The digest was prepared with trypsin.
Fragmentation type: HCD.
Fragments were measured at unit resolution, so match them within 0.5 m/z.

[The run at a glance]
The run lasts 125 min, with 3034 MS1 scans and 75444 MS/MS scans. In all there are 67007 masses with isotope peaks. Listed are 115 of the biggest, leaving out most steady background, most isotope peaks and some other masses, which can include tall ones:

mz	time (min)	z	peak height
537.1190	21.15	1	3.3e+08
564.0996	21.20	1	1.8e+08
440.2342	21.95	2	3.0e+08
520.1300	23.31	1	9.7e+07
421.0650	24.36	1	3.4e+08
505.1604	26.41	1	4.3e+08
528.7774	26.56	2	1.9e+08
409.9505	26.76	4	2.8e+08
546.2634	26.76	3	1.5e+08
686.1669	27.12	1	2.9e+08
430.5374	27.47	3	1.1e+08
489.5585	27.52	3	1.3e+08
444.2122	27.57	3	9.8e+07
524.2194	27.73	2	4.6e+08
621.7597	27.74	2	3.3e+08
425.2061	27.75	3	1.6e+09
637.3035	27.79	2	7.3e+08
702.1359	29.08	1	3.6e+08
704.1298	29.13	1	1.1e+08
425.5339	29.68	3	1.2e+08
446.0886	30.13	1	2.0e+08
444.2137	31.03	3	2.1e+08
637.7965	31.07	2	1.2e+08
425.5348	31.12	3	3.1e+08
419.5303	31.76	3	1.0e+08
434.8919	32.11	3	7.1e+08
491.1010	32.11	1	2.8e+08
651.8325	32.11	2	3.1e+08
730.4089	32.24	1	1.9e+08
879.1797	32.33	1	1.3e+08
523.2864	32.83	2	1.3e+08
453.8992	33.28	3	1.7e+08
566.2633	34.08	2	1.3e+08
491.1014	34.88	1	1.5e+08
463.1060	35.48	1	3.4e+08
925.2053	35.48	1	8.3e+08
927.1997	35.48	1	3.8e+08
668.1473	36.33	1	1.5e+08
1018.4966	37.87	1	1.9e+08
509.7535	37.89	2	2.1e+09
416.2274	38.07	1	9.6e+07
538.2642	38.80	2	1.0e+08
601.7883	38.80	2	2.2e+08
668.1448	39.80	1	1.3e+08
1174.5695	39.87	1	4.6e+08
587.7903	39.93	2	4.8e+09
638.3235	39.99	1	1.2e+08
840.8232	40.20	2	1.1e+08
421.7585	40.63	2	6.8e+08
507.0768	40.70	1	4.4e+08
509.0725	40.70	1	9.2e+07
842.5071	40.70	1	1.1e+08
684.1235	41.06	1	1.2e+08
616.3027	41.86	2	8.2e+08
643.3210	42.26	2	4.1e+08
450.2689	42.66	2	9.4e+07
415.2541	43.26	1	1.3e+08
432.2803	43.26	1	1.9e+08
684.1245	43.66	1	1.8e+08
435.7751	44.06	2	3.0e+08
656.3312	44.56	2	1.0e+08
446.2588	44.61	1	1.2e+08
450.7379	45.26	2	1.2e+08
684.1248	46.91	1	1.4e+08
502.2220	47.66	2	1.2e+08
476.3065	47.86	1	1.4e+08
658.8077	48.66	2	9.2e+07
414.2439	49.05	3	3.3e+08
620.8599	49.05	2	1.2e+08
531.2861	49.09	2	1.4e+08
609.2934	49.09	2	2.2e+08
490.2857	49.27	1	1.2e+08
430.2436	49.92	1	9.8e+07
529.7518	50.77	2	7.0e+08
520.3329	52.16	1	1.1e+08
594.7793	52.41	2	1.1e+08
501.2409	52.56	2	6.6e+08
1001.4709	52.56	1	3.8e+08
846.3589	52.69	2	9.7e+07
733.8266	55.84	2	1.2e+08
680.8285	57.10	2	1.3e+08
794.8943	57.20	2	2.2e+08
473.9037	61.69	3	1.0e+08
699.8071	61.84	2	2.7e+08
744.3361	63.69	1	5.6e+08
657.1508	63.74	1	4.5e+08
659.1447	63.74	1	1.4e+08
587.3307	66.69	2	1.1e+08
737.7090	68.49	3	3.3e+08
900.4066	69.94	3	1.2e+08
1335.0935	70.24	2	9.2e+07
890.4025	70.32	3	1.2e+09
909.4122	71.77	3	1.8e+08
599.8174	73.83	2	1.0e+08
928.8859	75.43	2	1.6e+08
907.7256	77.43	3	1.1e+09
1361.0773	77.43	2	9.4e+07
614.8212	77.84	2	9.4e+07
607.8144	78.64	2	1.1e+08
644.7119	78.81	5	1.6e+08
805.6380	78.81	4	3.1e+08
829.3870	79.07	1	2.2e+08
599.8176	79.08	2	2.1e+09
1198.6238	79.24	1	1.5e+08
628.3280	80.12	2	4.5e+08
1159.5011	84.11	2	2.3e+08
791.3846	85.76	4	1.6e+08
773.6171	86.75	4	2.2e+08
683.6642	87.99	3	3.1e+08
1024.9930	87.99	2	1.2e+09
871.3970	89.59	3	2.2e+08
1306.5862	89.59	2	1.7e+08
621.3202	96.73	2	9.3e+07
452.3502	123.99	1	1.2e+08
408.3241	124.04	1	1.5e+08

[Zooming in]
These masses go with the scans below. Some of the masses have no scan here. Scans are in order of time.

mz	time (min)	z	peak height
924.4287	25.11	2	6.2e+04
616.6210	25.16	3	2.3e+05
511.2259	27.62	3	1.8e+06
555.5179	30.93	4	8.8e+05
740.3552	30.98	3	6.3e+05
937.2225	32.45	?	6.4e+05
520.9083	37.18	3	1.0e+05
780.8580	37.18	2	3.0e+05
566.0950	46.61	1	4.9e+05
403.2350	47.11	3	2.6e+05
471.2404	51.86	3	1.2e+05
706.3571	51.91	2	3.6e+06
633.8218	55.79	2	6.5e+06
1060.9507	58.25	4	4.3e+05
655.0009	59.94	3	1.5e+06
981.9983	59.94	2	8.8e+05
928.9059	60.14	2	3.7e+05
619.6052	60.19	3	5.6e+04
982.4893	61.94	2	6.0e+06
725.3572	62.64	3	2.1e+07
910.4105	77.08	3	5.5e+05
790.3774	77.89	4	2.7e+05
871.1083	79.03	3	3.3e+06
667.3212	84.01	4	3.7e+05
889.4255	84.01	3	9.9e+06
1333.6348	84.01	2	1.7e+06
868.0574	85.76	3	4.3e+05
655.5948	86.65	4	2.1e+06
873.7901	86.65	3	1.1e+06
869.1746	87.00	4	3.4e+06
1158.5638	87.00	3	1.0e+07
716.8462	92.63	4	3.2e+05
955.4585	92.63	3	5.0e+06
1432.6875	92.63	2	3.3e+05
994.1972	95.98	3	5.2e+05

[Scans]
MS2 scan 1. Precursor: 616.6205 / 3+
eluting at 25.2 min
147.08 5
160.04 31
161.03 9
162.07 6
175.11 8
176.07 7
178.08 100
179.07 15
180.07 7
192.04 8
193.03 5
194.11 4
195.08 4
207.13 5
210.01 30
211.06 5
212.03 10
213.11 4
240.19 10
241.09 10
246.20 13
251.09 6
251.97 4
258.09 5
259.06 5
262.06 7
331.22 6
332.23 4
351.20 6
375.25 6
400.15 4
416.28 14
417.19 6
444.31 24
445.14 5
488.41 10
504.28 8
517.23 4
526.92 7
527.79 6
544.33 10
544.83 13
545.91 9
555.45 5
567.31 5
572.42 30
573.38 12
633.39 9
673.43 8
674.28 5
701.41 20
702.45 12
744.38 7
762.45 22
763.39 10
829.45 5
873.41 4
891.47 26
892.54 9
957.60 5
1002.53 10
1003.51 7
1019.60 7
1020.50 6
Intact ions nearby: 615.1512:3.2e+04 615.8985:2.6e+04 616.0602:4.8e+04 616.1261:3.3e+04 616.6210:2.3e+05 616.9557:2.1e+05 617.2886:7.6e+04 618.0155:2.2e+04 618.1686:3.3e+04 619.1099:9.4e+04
Candidate: RSSLQEQQEEEEEAR
Confidence in the match: high
Competing matches: none
Fragment annotation: [(175.11, "y(1)"), (246.20, "y(2)"), (331.22, "b(3)"), (375.25, "y(3)"), (444.31, "b(4)"), (445.14, "b(4) isotope"), (504.28, "y(4)"), (555.45, "b(5)-17"), (572.42, "b(5)"), (573.38, "b(5) isotope"), (633.39, "y(5)"), (701.41, "b(6)"), (702.45, "b(6) isotope"), (744.38, "y(6)-18"), (762.45, "y(6)"), (763.39, "y(6) isotope"), (829.45, "b(7)"), (873.41, "y(7)-18"), (891.47, "y(7)"), (892.54, "y(7) isotope"), (957.60, "b(8)"), (1002.53, "y(8)-17"), (1003.51, "y(8)-17 isotope"), (1019.60, "y(8)"), (1020.50, "y(8) isotope")]

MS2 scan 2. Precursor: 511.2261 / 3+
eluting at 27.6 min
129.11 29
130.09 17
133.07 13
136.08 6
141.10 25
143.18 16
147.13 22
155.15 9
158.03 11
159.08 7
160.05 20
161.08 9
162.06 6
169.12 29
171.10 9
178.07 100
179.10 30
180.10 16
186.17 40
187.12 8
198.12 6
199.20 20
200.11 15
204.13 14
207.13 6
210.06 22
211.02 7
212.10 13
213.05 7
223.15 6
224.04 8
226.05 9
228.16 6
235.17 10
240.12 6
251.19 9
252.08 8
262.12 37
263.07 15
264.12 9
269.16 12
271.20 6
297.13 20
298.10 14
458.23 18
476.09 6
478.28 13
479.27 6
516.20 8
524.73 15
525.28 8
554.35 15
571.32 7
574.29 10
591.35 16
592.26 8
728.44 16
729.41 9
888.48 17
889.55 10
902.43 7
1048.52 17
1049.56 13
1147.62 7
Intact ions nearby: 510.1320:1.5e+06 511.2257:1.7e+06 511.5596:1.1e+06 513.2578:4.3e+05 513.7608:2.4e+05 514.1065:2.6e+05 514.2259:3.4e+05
Candidate: ANAGAVC(cam)C(cam)HLSEDK
Confidence in the match: very high
Competing matches: none
Fragment annotation: [(129.11, "y(1)-18 or b(3)^2"), (147.13, "y(1)"), (169.12, "b(2)-17"), (186.17, "b(2)"), (240.12, "b(3)-17"), (262.12, "y(2)"), (297.13, "y(7)^3 or b(4)-17"), (478.28, "y(4)"), (524.73, "y(8)^2"), (571.32, "b(11)^2"), (574.29, "y(9)^2"), (591.35, "y(5)"), (592.26, "y(5) isotope"), (728.44, "y(6)"), (729.41, "y(6) isotope"), (888.48, "y(7)"), (889.55, "y(7) isotope"), (1048.52, "y(8)"), (1049.56, "y(8) isotope"), (1147.62, "y(9)")]

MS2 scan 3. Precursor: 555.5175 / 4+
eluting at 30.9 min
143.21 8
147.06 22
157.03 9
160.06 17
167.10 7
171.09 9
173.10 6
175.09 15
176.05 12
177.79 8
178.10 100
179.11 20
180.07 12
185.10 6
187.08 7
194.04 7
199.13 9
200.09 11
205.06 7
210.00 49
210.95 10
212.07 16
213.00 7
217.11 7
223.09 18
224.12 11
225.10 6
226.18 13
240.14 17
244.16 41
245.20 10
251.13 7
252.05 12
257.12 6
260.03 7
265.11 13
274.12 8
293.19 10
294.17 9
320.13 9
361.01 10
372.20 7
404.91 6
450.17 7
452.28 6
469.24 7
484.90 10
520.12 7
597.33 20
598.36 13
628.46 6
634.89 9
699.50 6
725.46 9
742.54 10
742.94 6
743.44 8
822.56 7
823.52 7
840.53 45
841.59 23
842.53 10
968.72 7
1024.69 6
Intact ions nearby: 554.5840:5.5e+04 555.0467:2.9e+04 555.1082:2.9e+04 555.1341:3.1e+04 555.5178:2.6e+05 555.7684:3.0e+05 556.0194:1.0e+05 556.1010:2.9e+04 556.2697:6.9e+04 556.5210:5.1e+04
Candidate: SSYEDGPSEGLEKPDGQAKPK
Confidence in the match: very high
Competing matches: none
Fragment annotation: [(147.06, "y(1) or a(2)"), (157.03, "b(2)-18"), (175.09, "b(2)"), (226.18, "y(2)-18"), (244.16, "y(2)"), (320.13, "b(3)-18 or b(6)^2"), (484.90, "y(9)^2"), (628.46, "y(6)"), (725.46, "y(7)-18"), (742.54, "y(14)^2"), (822.56, "y(8)-18"), (840.53, "y(8)"), (841.59, "y(8) isotope"), (968.72, "y(9)")]

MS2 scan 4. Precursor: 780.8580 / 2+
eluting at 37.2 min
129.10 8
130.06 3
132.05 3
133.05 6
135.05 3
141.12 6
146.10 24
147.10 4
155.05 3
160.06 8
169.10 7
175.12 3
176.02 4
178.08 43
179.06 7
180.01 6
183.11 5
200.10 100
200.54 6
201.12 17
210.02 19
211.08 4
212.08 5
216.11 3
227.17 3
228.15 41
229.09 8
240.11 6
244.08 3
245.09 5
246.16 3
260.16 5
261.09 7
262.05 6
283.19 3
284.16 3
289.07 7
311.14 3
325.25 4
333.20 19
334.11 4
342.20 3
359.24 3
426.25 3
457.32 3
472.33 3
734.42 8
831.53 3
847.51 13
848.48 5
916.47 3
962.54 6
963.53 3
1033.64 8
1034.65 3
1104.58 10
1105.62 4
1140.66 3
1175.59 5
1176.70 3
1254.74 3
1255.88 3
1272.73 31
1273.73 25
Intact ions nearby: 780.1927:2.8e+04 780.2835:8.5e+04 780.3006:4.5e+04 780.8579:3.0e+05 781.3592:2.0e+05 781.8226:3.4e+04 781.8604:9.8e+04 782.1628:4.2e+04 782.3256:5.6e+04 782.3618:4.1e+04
Candidate: GAC(cam)PAAADLTNADGTR
Confidence in the match: very high
Competing matches: none
Fragment annotation: [(129.10, "b(2)"), (175.12, "y(1)"), (261.09, "a(3)"), (289.07, "b(3)"), (333.20, "y(3)"), (457.32, "b(5)"), (734.42, "y(7)"), (847.51, "y(8)"), (848.48, "y(8) isotope"), (962.54, "y(9)"), (963.53, "y(9) isotope"), (1033.64, "y(10)"), (1034.65, "y(10) isotope"), (1104.58, "y(11)"), (1105.62, "y(11) isotope"), (1175.59, "y(12)"), (1176.70, "y(12) isotope"), (1254.74, "y(13)-18"), (1255.88, "y(13)-18 isotope"), (1272.73, "y(13)"), (1273.73, "y(13) isotope")]

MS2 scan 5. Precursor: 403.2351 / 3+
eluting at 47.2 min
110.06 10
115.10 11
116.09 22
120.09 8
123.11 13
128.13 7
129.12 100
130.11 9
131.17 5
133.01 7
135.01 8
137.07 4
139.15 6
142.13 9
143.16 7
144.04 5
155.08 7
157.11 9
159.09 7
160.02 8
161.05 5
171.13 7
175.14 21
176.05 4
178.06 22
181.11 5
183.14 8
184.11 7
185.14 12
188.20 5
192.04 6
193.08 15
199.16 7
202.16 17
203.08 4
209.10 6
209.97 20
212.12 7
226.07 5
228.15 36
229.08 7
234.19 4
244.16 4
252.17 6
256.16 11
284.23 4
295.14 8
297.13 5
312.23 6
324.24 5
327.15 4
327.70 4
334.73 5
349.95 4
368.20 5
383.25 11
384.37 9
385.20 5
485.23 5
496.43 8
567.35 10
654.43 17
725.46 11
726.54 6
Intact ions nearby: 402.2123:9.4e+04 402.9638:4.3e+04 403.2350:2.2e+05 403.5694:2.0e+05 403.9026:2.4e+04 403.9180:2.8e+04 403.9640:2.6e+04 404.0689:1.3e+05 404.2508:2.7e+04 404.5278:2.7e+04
Candidate: (cam)-VVAGVASALAHR
Confidence in the match: moderate
Competing matches: none
Fragment annotation: [(110.06, "H immonium"), (129.12, "a(1)"), (157.11, "b(1) or y(1)-18"), (175.14, "y(1)"), (228.15, "a(2)"), (256.16, "b(2)"), (327.15, "b(3)"), (327.70, "y(6)^2"), (383.25, "y(3)"), (496.43, "y(4)"), (567.35, "y(5)"), (654.43, "y(6)"), (725.46, "y(7)"), (726.54, "y(7) isotope")]

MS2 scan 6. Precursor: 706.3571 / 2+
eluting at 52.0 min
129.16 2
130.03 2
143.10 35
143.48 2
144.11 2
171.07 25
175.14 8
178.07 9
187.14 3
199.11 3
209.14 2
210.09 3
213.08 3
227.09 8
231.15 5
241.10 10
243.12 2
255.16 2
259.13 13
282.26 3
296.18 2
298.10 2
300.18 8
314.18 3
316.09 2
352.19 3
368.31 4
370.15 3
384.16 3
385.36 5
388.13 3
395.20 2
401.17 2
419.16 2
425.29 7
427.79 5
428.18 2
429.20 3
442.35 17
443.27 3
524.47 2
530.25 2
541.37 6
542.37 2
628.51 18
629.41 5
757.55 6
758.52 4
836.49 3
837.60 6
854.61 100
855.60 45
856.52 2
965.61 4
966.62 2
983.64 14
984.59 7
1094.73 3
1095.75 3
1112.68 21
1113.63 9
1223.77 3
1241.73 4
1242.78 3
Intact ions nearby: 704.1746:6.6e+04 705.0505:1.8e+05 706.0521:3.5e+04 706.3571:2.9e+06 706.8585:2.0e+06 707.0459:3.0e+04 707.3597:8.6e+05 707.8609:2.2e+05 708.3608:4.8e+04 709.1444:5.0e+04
Candidate: GLEEEPESVGPLR
Confidence in the match: very high
Competing matches: none
Fragment annotation: [(143.10, "a(2)"), (171.07, "b(2)"), (175.14, "y(1)"), (282.26, "b(3)-18"), (300.18, "b(3)"), (368.31, "y(3)-17"), (385.36, "y(3)"), (425.29, "y(4)-17"), (429.20, "b(4)"), (442.35, "y(4)"), (443.27, "y(4) isotope"), (524.47, "y(5)-17"), (530.25, "a(5)"), (628.51, "y(6)"), (629.41, "y(6) isotope"), (757.55, "y(7)"), (758.52, "y(7) isotope"), (836.49, "y(8)-18"), (837.60, "y(8)-17"), (854.61, "y(8)"), (855.60, "y(8) isotope"), (965.61, "y(9)-18"), (983.64, "y(9)"), (984.59, "y(9) isotope"), (1094.73, "y(10)-18"), (1112.68, "y(10)"), (1113.63, "y(10) isotope"), (1223.77, "y(11)-18"), (1241.73, "y(11)"), (1242.78, "y(11) isotope")]

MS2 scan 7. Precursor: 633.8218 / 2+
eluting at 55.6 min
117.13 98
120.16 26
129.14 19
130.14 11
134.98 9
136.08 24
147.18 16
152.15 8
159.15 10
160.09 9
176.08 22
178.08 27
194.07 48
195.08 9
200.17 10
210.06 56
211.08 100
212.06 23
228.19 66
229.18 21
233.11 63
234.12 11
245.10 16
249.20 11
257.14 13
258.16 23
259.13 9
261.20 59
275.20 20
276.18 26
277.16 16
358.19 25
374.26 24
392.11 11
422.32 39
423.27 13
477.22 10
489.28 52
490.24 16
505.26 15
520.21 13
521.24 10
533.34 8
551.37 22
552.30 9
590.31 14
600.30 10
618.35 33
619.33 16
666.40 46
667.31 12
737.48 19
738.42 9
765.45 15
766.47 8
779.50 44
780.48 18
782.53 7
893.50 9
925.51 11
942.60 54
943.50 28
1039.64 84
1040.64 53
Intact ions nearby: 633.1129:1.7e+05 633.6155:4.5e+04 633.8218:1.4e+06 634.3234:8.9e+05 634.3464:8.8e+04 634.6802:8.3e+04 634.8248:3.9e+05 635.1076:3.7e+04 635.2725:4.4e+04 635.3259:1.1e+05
Candidate: VQPYLDEFQK
Confidence in the match: very high
Competing matches: none
Fragment annotation: [(120.16, "F immonium"), (129.14, "y(1)-18"), (136.08, "Y immonium"), (147.18, "y(1)"), (200.17, "a(2)"), (228.19, "b(2)"), (275.20, "y(2)"), (422.32, "y(3)"), (423.27, "y(3) isotope"), (533.34, "y(4)-18"), (551.37, "y(4)"), (552.30, "y(4) isotope"), (666.40, "y(5)"), (667.31, "y(5) isotope"), (779.50, "y(6)"), (780.48, "y(6) isotope"), (925.51, "y(7)-17"), (942.60, "y(7)"), (943.50, "y(7) isotope"), (1039.64, "y(8)"), (1040.64, "y(8) isotope")]

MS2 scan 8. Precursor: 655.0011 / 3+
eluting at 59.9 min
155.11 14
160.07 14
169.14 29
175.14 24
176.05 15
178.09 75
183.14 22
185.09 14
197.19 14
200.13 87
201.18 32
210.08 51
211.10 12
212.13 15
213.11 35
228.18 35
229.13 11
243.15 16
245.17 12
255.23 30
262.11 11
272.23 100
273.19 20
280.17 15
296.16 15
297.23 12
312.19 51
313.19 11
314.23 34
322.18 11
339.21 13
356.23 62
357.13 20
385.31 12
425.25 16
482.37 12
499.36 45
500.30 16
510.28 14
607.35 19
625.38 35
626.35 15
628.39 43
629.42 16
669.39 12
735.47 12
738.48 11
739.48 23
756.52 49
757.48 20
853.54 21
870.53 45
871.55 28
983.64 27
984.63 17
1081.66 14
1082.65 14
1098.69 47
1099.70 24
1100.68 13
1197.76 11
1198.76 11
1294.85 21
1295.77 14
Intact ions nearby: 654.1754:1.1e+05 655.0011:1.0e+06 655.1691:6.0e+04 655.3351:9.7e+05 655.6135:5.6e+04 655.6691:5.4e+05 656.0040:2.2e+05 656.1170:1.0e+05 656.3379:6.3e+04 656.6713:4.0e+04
Candidate: NLQPDTPVDINQENIPR
Confidence in the match: very high
Competing matches: none
Fragment annotation: [(175.14, "y(1)"), (200.13, "a(2)"), (228.18, "b(2)"), (255.23, "y(2)-17"), (272.23, "y(2)"), (339.21, "b(3)-17"), (356.23, "b(3)"), (357.13, "b(3) isotope"), (385.31, "y(3)"), (499.36, "y(4)"), (500.30, "y(4) isotope"), (628.39, "y(5)"), (629.42, "y(5) isotope"), (669.39, "b(6)"), (738.48, "y(6)-18 or a(7)"), (756.52, "y(6)"), (757.48, "y(6) isotope"), (870.53, "y(7)"), (871.55, "y(7) isotope"), (983.64, "y(8)"), (984.63, "y(8) isotope"), (1098.69, "y(9)"), (1099.70, "y(9) isotope"), (1197.76, "y(10)"), (1294.85, "y(11)"), (1295.77, "y(11) isotope")]

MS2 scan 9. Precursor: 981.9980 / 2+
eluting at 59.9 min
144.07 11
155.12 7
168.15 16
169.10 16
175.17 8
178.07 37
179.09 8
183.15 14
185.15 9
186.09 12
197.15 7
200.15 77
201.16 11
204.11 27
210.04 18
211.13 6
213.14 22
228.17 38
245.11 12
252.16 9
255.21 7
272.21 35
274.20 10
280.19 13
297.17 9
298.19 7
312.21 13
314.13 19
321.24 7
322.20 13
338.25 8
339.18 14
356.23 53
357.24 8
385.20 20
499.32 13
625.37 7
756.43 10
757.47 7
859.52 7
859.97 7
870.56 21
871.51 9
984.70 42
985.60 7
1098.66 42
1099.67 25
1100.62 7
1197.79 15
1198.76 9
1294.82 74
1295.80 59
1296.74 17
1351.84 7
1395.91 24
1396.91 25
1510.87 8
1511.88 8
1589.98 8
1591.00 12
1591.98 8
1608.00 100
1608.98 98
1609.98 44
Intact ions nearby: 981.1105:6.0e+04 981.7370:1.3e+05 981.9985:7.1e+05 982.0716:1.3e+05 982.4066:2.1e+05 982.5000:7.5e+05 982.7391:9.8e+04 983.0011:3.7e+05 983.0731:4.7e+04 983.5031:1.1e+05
The same neutral mass as scan 8, at another charge and at about the same time. Shared peaks include that scan's y(2), y(3), y(4), y(6), y(7), y(9), y(10) and y(11).
Candidate: NLQPDTPVDINQENIPR
Confidence in the match: very high
Competing matches: none
Fragment annotation: [(175.17, "y(1)"), (200.15, "a(2)"), (210.04, "b(2)-18"), (228.17, "b(2)"), (255.21, "y(2)-17"), (272.21, "y(2)"), (338.25, "b(3)-18"), (339.18, "b(3)-17"), (356.23, "b(3)"), (357.24, "b(3) isotope"), (385.20, "y(3)"), (499.32, "y(4)"), (756.43, "y(6)"), (859.52, "y(15)-18^2"), (870.56, "y(7)"), (871.51, "y(7) isotope"), (1098.66, "y(9)"), (1099.67, "y(9) isotope"), (1197.79, "y(10)"), (1198.76, "y(10) isotope"), (1294.82, "y(11)"), (1295.80, "y(11) isotope"), (1395.91, "y(12)"), (1396.91, "y(12) isotope"), (1510.87, "y(13)"), (1511.88, "y(13) isotope"), (1589.98, "y(14)-18"), (1591.00, "y(14)-17"), (1591.98, "y(14)-17 isotope"), (1608.00, "y(14)"), (1608.98, "y(14) isotope")]

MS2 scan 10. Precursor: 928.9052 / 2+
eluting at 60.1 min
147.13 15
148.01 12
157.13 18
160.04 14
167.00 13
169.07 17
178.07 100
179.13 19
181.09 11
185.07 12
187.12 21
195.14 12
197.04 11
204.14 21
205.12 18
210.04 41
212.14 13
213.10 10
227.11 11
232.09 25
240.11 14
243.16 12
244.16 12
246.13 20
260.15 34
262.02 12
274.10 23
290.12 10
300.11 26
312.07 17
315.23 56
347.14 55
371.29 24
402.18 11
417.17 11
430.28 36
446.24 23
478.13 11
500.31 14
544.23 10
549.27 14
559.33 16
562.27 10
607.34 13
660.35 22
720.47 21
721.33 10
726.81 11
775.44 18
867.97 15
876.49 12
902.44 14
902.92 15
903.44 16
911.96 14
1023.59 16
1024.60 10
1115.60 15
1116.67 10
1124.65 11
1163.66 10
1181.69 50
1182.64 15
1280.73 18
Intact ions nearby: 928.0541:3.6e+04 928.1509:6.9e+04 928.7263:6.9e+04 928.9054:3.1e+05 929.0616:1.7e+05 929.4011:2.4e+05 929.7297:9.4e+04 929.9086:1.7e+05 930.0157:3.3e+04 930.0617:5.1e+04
Candidate: VC(cam)ADMVGTFTDTEDPAK
Confidence in the match: very high
Competing matches: none
Fragment annotation: [(147.13, "y(1)"), (232.09, "a(2)"), (260.15, "b(2)"), (315.23, "y(3)"), (430.28, "y(4)"), (446.24, "b(4)"), (549.27, "a(5)"), (559.33, "y(5)"), (660.35, "y(6)"), (775.44, "y(7)"), (876.49, "y(8)"), (1023.59, "y(9)"), (1024.60, "y(9) isotope"), (1124.65, "y(10)"), (1181.69, "y(11)"), (1182.64, "y(11) isotope"), (1280.73, "y(12)")]

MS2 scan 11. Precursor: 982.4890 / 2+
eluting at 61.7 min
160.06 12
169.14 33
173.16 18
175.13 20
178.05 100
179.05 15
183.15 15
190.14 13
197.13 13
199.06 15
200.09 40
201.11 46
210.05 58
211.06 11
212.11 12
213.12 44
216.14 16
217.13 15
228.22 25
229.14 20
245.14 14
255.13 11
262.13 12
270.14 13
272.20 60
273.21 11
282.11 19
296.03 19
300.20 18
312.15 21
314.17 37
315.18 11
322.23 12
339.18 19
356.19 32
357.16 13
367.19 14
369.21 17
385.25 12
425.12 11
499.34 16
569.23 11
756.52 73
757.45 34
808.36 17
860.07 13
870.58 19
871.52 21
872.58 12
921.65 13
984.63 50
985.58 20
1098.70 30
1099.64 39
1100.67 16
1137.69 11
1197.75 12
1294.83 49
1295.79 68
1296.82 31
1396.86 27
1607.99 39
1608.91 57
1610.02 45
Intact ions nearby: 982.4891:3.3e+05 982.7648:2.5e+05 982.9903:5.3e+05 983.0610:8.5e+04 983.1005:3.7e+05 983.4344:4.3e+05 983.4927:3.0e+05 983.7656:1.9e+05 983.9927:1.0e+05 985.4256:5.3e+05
Against scan 8, the neutral mass is about 0.98 Da heavier. Shared peaks include that scan's b(2), b(3), y(1), y(2), y(3), y(4) and y(6).
Candidate: NLQPDTPVDIN(deam)QENIPR
Confidence in the match: moderate
Competing matches: NLQPDTPVDINQ(deam)ENIPR [very low]
The site of the modification is ambiguous.
Fragment annotation (top candidate): [(175.13, "y(1)"), (200.09, "a(2)"), (228.22, "b(2)"), (272.20, "y(2)"), (339.18, "b(3)-17"), (356.19, "b(3)"), (385.25, "y(3)"), (499.34, "y(4)"), (756.52, "y(6)"), (757.45, "y(6) isotope"), (860.07, "y(15)-18^2"), (871.52, "y(7)"), (872.58, "y(7) isotope"), (984.63, "y(8)"), (985.58, "y(8) isotope"), (1099.64, "y(9)"), (1100.67, "y(9) isotope"), (1295.79, "y(11)"), (1296.82, "y(11) isotope"), (1396.86, "y(12)"), (1608.91, "y(14)"), (1610.02, "y(14) isotope")]

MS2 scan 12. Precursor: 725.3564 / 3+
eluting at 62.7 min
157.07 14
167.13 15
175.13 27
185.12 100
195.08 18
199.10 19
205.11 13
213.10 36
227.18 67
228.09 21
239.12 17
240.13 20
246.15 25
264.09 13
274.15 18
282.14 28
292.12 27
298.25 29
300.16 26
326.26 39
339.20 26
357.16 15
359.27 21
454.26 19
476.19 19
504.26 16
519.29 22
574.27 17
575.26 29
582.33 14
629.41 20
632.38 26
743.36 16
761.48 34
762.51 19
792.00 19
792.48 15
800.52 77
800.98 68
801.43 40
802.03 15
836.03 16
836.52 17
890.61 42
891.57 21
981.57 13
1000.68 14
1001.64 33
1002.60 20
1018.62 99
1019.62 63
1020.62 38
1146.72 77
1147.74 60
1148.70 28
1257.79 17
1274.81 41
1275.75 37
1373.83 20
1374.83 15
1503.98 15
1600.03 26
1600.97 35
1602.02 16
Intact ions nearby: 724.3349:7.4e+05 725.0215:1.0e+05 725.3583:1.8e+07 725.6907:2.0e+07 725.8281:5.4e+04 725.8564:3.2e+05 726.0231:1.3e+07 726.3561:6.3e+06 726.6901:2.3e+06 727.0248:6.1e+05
Candidate: unassigned

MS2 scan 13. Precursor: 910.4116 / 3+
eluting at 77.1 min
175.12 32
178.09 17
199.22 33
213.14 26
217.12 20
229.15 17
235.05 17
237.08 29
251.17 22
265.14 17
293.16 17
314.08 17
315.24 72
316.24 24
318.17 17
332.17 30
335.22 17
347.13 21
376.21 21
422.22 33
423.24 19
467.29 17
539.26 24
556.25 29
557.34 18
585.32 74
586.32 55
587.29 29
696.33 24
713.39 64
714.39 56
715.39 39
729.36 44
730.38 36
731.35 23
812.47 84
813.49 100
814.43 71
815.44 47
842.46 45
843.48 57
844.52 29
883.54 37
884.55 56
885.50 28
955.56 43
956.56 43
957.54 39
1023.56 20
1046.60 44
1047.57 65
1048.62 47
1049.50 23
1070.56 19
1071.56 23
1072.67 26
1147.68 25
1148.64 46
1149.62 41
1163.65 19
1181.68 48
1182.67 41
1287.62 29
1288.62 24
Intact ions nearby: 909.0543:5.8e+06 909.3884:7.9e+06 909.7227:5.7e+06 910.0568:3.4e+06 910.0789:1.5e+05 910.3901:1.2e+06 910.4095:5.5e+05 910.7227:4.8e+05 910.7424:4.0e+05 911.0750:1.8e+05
Candidate: (cam)-VASPGETNANQTLTNDVDFDSFSDK
Confidence in the match: low
Competing matches: SC(cam)SPSAEFLRMMGC(cam)ERDVPALC(cam)R [very low]
More than one sequence is compatible with the scan.
Fragment annotation (top candidate): [(315.24, "b(3)"), (813.49, "b(8)"), (884.55, "b(9)")]

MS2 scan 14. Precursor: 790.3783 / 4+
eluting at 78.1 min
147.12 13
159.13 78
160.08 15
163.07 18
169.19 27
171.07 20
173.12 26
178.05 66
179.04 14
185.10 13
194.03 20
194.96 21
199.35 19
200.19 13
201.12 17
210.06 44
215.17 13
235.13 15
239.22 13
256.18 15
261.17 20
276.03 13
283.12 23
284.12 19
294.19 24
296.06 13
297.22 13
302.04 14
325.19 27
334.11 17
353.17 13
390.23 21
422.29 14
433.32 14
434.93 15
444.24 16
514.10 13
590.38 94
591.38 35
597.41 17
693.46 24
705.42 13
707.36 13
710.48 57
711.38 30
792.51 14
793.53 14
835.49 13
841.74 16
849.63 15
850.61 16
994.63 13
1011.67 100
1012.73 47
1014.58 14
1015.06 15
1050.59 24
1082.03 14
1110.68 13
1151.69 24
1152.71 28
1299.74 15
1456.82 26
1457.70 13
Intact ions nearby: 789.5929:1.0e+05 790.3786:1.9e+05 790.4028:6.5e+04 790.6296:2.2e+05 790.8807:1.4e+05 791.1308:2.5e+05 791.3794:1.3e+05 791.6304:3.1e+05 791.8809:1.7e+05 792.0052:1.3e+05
Candidate: VRLLNNWDVC(cam)ADM(ox)VGTFTDTEDPAKFK
Confidence in the match: very high
Competing matches: none
Fragment annotation: [(147.12, "y(1)"), (159.13, "W immonium"), (239.22, "b(2)-17"), (256.18, "b(2)"), (294.19, "y(2)"), (296.06, "y(5)^2"), (422.29, "y(3)"), (590.38, "y(5)"), (591.38, "y(5) isotope"), (693.46, "b(6)-17"), (705.42, "y(6)"), (710.48, "b(6)"), (711.38, "b(6) isotope"), (793.53, "b(13)-18^2"), (994.63, "b(8)-17"), (1011.67, "b(8)"), (1012.73, "b(8) isotope"), (1050.59, "y(9)"), (1110.68, "b(9)"), (1151.69, "y(10)"), (1456.82, "y(13) or b(12)")]

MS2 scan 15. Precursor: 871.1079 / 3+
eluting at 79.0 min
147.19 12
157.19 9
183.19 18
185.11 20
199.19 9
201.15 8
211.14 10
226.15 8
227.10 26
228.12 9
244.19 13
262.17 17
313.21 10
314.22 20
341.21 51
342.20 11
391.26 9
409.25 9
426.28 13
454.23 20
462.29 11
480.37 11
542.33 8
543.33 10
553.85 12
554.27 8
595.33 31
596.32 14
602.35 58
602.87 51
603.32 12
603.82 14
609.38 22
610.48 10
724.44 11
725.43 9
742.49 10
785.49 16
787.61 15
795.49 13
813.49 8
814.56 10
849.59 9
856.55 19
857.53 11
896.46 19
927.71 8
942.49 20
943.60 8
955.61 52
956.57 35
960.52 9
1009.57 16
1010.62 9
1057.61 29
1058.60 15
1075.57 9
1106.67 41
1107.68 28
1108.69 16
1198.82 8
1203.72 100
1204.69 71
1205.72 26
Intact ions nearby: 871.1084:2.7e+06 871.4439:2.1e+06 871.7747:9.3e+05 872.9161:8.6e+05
Candidate: IAEIDKDAVPENLPPLTADFAEDK
Confidence in the match: very high
Competing matches: none
Fragment annotation: [(147.19, "y(1)"), (157.19, "a(2)"), (185.11, "b(2)"), (244.19, "y(2)-18"), (262.17, "y(2)"), (314.22, "b(3)"), (391.26, "y(3)"), (462.29, "y(4)"), (542.33, "b(5)"), (553.85, "y(10)^2"), (602.35, "y(11)^2"), (609.38, "y(5)"), (610.48, "y(5) isotope"), (724.44, "y(6)"), (785.49, "b(7)"), (795.49, "y(7)"), (849.59, "b(16)-18^2"), (856.55, "b(8)"), (857.53, "b(8) isotope"), (896.46, "y(8)"), (955.61, "b(9)"), (956.57, "b(9) isotope"), (1009.57, "y(9)"), (1010.62, "y(9) isotope"), (1075.57, "b(20)^2"), (1106.67, "y(10)"), (1107.68, "y(10) isotope"), (1203.72, "y(11)"), (1204.69, "y(11) isotope")]

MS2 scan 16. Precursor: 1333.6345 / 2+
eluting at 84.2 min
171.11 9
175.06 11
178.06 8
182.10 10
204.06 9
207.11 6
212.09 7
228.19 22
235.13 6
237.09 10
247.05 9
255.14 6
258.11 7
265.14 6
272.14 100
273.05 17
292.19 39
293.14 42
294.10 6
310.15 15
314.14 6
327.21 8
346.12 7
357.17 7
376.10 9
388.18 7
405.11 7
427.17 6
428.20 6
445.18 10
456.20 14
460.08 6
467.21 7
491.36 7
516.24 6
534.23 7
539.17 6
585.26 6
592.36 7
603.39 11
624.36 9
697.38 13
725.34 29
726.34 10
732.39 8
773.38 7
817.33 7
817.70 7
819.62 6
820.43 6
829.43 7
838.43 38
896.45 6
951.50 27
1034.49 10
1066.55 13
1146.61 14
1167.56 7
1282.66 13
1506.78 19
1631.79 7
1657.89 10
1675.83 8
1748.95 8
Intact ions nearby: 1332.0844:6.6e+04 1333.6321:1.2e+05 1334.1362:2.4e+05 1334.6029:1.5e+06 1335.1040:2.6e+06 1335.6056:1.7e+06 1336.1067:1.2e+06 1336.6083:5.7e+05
Candidate: VVQEFESVELSC(cam)IITDSQTNDPR
Confidence in the match: very high
Competing matches: none
Fragment annotation: [(171.11, "a(2)"), (175.06, "y(1)"), (182.10, "b(2)-17"), (255.14, "y(2)-17"), (272.14, "y(2)"), (310.15, "b(3)-17"), (327.21, "b(3)"), (428.20, "a(4)"), (456.20, "b(4)"), (603.39, "b(5)"), (732.39, "b(6)"), (817.33, "y(7)"), (819.62, "b(7)"), (1146.61, "y(10)"), (1506.78, "y(13)"), (1748.95, "y(15)")]

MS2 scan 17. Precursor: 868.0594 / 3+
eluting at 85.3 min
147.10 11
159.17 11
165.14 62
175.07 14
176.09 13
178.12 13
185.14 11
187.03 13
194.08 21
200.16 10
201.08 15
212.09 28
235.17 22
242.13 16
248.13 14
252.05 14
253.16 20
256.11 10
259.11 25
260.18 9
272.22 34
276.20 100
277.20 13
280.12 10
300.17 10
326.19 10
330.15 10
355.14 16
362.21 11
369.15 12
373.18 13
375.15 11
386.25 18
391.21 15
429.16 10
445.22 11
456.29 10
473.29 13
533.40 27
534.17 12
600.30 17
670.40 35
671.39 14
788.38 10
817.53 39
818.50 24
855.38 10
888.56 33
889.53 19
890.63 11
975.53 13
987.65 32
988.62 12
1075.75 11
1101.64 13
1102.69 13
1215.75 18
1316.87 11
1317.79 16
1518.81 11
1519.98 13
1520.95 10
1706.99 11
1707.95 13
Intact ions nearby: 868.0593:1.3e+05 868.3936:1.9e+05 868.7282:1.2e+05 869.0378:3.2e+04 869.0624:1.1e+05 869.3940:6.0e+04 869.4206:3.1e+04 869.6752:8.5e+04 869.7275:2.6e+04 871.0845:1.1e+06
Candidate: FQVDFQMGMSDTNNVAFHFNPR
Confidence in the match: very high
Competing matches: none
Fragment annotation: [(175.07, "y(1)"), (248.13, "a(2)"), (259.11, "b(2)-17"), (272.22, "y(2)"), (276.20, "b(2)"), (375.15, "b(3)"), (386.25, "y(3)"), (473.29, "b(4)-17"), (533.40, "y(4)"), (670.40, "y(5)"), (671.39, "y(5) isotope"), (817.53, "y(6)"), (818.50, "y(6) isotope"), (888.56, "y(7)"), (889.53, "y(7) isotope"), (987.65, "y(8)"), (988.62, "y(8) isotope"), (1101.64, "y(9)"), (1215.75, "y(10)"), (1316.87, "y(11)"), (1518.81, "y(13)"), (1519.98, "y(13) isotope"), (1706.99, "y(15)"), (1707.95, "y(15) isotope")]

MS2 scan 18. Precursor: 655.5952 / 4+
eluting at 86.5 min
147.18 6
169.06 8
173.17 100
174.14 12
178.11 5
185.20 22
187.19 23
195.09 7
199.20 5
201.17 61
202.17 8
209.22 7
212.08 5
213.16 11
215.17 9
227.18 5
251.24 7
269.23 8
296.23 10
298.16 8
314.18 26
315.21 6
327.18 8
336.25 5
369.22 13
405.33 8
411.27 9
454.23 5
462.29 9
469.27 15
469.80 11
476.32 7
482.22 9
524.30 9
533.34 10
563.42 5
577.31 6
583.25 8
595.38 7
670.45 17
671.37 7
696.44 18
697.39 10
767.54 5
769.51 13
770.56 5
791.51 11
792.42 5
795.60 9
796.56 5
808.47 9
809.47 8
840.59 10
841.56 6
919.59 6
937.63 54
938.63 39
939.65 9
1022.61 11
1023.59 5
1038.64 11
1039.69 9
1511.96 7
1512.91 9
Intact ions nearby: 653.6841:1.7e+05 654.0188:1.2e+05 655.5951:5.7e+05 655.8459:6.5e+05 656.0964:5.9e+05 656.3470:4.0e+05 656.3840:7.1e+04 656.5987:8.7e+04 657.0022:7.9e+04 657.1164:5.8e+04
Candidate: SLLVTLAC(cam)HLPNDFTPAVHASLDK
Confidence in the match: high
Competing matches: none
Fragment annotation: [(147.18, "y(1)"), (173.17, "a(2)"), (201.17, "b(2)"), (296.23, "b(3)-18"), (314.18, "b(3) or b(6)^2"), (462.29, "y(4)"), (469.27, "y(9)^2"), (533.34, "y(5)"), (670.45, "y(6)"), (671.37, "y(6) isotope"), (696.44, "b(19)^3"), (769.51, "y(7)"), (770.56, "y(7) isotope"), (791.51, "b(14)^2"), (840.59, "y(8)"), (841.56, "y(8) isotope"), (919.59, "y(9)-18"), (937.63, "y(9)"), (938.63, "y(9) isotope"), (1038.64, "y(10)"), (1039.69, "y(10) isotope"), (1511.96, "y(14)")]

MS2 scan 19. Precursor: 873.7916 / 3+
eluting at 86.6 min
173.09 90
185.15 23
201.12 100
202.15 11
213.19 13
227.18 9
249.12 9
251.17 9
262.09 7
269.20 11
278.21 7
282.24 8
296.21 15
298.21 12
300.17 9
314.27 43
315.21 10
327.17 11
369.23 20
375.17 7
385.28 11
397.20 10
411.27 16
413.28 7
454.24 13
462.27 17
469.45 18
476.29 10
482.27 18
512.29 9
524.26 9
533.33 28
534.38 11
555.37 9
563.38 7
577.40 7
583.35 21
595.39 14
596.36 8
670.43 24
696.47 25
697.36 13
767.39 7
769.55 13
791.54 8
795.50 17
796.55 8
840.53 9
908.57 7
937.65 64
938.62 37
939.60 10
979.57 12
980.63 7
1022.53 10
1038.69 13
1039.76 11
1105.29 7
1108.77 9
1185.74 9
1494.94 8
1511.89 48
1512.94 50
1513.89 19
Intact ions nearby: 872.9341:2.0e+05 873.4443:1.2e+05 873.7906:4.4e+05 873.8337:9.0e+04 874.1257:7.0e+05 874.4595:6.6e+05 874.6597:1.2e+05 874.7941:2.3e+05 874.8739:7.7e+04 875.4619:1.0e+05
The same neutral mass as scan 18, at another charge and at about the same time. The peaks in common include scan 18's y(5), y(6), y(7), y(8), y(9), y(9)^2, y(10) and y(14).
Candidate: SLLVTLAC(cam)HLPNDFTPAVHASLDK
Confidence in the match: very high
Competing matches: none
Fragment annotation: [(173.09, "a(2)"), (201.12, "b(2)"), (262.09, "y(2)"), (296.21, "b(3)-18"), (314.27, "b(3)"), (375.17, "y(3)"), (385.28, "y(7)^2 or a(4)"), (413.28, "b(4)"), (462.27, "y(4)"), (469.45, "y(9)^2"), (533.33, "y(5)"), (534.38, "y(5) isotope"), (670.43, "y(6)"), (769.55, "y(7)"), (791.54, "b(14)^2"), (840.53, "y(8)"), (937.65, "y(9)"), (938.62, "y(9) isotope"), (1038.69, "y(10)"), (1039.76, "y(10) isotope"), (1108.77, "b(10)"), (1185.74, "y(11)"), (1494.94, "y(14)-17"), (1511.89, "y(14)"), (1512.94, "y(14) isotope")]

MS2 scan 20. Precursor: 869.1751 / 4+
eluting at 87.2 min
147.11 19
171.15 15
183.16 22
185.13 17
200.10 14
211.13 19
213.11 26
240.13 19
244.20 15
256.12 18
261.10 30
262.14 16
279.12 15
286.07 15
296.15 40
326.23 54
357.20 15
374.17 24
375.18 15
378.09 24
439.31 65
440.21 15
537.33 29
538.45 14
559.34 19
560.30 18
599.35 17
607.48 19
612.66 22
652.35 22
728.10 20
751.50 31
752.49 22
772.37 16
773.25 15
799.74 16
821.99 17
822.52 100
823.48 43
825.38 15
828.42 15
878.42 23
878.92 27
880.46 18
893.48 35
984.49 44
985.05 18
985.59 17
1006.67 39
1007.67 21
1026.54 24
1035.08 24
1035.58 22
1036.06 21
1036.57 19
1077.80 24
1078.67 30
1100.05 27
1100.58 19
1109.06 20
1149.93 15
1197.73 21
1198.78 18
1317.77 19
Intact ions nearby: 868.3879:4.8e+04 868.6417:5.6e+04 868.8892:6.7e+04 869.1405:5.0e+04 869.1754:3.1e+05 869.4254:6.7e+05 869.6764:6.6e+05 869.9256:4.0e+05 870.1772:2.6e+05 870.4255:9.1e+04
Candidate: IPLDPIAGYKEPAC(cam)DDPDTEQAALAAVDYINK
Confidence in the match: very high
Competing matches: none
Fragment annotation: [(147.11, "y(1)"), (183.16, "a(2)"), (211.13, "b(2)"), (244.20, "y(2)-17"), (261.10, "y(2)"), (296.15, "a(3)"), (357.20, "y(3)-17"), (374.17, "y(3)"), (439.31, "b(4)"), (440.21, "b(4) isotope"), (537.33, "y(4)"), (599.35, "b(11)^2"), (652.35, "y(5)"), (751.50, "y(6)"), (822.52, "y(7)"), (823.48, "y(7) isotope"), (878.92, "b(16)^2"), (893.48, "y(8)"), (984.49, "b(18)^2"), (1006.67, "y(9)"), (1007.67, "y(9) isotope"), (1035.08, "b(19)^2"), (1077.80, "y(10)"), (1197.73, "b(11)"), (1198.78, "b(11) isotope"), (1317.77, "b(25)-18^2")]

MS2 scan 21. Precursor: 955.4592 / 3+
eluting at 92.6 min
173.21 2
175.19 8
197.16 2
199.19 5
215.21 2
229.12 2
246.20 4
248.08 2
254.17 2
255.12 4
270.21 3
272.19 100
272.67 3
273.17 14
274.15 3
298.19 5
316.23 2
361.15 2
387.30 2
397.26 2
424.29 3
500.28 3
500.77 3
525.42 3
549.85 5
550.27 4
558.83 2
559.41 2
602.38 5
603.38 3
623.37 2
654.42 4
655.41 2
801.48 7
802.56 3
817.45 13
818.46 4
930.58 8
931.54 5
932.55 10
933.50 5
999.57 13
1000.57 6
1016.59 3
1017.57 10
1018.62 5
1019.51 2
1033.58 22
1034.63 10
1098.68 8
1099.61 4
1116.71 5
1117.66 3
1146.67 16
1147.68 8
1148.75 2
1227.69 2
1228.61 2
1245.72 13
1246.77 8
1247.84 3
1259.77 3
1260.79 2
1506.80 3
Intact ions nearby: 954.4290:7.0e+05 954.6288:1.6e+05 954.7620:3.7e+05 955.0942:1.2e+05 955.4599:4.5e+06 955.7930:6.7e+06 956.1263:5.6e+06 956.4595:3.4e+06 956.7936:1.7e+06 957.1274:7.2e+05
Against scan 16, this peptide measures about 198.10 Da heavier. Shared peaks include scan 16's y(1), y(2), y(7), y(10) and y(13). Shifted by that mass: that scan's b(3) to 525.42 (b(5) here), b(4) to 654.42 (b(6) here), b(5) to 801.48 (b(7) here), b(6) to 930.58 (b(8) here), b(7) to 1017.57 (b(9) here).
Candidate: TPVVQEFESVELSC(cam)IITDSQTNDPR
Confidence in the match: very high
Competing matches: none
Fragment annotation: [(175.19, "y(1)"), (199.19, "b(2)"), (270.21, "a(3)"), (272.19, "y(2)"), (298.19, "b(3)"), (387.30, "y(3)"), (397.26, "b(4)"), (525.42, "b(5)"), (602.38, "y(5)"), (654.42, "b(6)"), (801.48, "b(7)"), (802.56, "b(7) isotope"), (817.45, "y(7)"), (818.46, "y(7) isotope"), (930.58, "b(8)"), (931.54, "b(8) isotope"), (932.55, "y(8)"), (933.50, "y(8) isotope"), (999.57, "b(9)-18"), (1017.57, "b(9)"), (1018.62, "b(9) isotope"), (1033.58, "y(9)"), (1034.63, "y(9) isotope"), (1098.68, "b(10)-18"), (1116.71, "b(10)"), (1117.66, "b(10) isotope"), (1146.67, "y(10)"), (1147.68, "y(10) isotope"), (1227.69, "b(11)-18"), (1245.72, "b(11)"), (1246.77, "b(11) isotope"), (1259.77, "y(11)"), (1260.79, "y(11) isotope"), (1506.80, "y(13)")]

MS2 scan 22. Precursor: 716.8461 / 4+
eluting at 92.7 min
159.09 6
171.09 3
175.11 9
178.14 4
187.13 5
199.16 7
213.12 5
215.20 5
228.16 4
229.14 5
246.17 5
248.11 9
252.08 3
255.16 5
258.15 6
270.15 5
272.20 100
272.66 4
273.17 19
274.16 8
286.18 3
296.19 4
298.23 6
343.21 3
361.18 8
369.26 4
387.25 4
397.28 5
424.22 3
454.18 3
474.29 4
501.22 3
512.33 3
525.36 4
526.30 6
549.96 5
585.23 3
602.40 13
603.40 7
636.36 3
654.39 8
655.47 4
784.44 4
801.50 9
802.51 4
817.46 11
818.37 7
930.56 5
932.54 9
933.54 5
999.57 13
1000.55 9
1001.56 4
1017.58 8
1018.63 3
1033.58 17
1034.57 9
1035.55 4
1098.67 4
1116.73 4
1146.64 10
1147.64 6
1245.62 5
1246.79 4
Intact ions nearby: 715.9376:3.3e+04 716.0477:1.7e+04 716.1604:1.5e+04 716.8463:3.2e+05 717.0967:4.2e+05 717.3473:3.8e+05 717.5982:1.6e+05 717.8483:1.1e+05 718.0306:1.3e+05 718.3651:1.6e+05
The same neutral mass as scan 21, at another charge and at about the same time. The peaks in common include that scan's y(1), y(2), y(3), y(5), y(7), y(8), y(9) and y(10).
Candidate: TPVVQEFESVELSC(cam)IITDSQTNDPR
Confidence in the match: very high
Competing matches: none
Fragment annotation: [(175.11, "y(1)"), (199.16, "b(2)"), (272.20, "y(2)"), (298.23, "b(3)"), (387.25, "y(3)"), (397.28, "b(4)"), (501.22, "y(4)"), (525.36, "b(5)"), (602.40, "y(5)"), (654.39, "b(6)"), (655.47, "b(6) isotope"), (784.44, "b(7)-17"), (801.50, "b(7)"), (802.51, "b(7) isotope"), (817.46, "y(7)"), (818.37, "y(7) isotope"), (930.56, "b(8)"), (932.54, "y(8)"), (933.54, "y(8) isotope"), (999.57, "b(9)-18"), (1017.58, "b(9)"), (1018.63, "b(9) isotope"), (1033.58, "y(9)"), (1034.57, "y(9) isotope"), (1098.67, "b(10)-18"), (1116.73, "b(10)"), (1146.64, "y(10)"), (1147.64, "y(10) isotope"), (1245.62, "b(11)"), (1246.79, "b(11) isotope")]

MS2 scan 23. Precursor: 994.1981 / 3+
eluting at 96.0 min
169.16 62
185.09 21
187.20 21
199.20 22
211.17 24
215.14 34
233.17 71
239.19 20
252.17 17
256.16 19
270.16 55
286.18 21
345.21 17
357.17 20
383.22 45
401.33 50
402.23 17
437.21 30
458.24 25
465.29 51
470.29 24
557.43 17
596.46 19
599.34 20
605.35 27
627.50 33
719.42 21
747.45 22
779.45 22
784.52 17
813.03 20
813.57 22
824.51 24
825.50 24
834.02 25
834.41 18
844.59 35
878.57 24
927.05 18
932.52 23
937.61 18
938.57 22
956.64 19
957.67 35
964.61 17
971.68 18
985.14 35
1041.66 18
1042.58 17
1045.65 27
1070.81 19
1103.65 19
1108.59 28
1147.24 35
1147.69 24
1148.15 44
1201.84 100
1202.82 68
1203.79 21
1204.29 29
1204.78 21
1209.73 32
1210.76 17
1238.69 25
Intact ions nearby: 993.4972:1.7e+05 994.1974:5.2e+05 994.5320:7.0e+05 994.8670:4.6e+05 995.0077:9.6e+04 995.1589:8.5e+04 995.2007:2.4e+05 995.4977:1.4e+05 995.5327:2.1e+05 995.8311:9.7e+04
Candidate: unknown

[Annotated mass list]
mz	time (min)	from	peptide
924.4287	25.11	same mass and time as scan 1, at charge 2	RSSLQEQQEEEEEAR
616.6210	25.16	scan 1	RSSLQEQQEEEEEAR
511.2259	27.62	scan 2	ANAGAVC(cam)C(cam)HLSEDK
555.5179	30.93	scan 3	SSYEDGPSEGLEKPDGQAKPK
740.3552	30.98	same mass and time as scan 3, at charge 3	SSYEDGPSEGLEKPDGQAKPK
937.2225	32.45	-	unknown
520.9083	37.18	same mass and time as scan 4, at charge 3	GAC(cam)PAAADLTNADGTR
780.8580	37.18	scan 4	GAC(cam)PAAADLTNADGTR
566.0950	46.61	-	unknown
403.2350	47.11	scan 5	(cam)-VVAGVASALAHR (uncertain)
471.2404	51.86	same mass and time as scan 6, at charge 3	GLEEEPESVGPLR
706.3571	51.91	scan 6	GLEEEPESVGPLR
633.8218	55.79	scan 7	VQPYLDEFQK
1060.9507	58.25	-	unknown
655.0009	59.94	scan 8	NLQPDTPVDINQENIPR
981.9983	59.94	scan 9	NLQPDTPVDINQENIPR
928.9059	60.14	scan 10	VC(cam)ADMVGTFTDTEDPAK
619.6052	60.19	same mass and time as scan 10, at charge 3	VC(cam)ADMVGTFTDTEDPAK
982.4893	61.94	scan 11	NLQPDTPVDIN(deam)QENIPR (site uncertain)
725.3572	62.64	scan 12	unknown
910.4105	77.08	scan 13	(cam)-VASPGETNANQTLTNDVDFDSFSDK (only a guess)
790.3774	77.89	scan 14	VRLLNNWDVC(cam)ADM(ox)VGTFTDTEDPAKFK
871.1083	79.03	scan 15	IAEIDKDAVPENLPPLTADFAEDK
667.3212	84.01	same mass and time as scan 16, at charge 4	VVQEFESVELSC(cam)IITDSQTNDPR
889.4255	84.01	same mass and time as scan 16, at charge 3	VVQEFESVELSC(cam)IITDSQTNDPR
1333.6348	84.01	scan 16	VVQEFESVELSC(cam)IITDSQTNDPR
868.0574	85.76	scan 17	FQVDFQMGMSDTNNVAFHFNPR
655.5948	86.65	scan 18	SLLVTLAC(cam)HLPNDFTPAVHASLDK
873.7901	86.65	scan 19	SLLVTLAC(cam)HLPNDFTPAVHASLDK
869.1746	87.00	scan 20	IPLDPIAGYKEPAC(cam)DDPDTEQAALAAVDYINK
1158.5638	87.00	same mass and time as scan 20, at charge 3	IPLDPIAGYKEPAC(cam)DDPDTEQAALAAVDYINK
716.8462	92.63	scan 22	TPVVQEFESVELSC(cam)IITDSQTNDPR
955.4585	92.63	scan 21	TPVVQEFESVELSC(cam)IITDSQTNDPR
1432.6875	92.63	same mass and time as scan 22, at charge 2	TPVVQEFESVELSC(cam)IITDSQTNDPR
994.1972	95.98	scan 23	unknown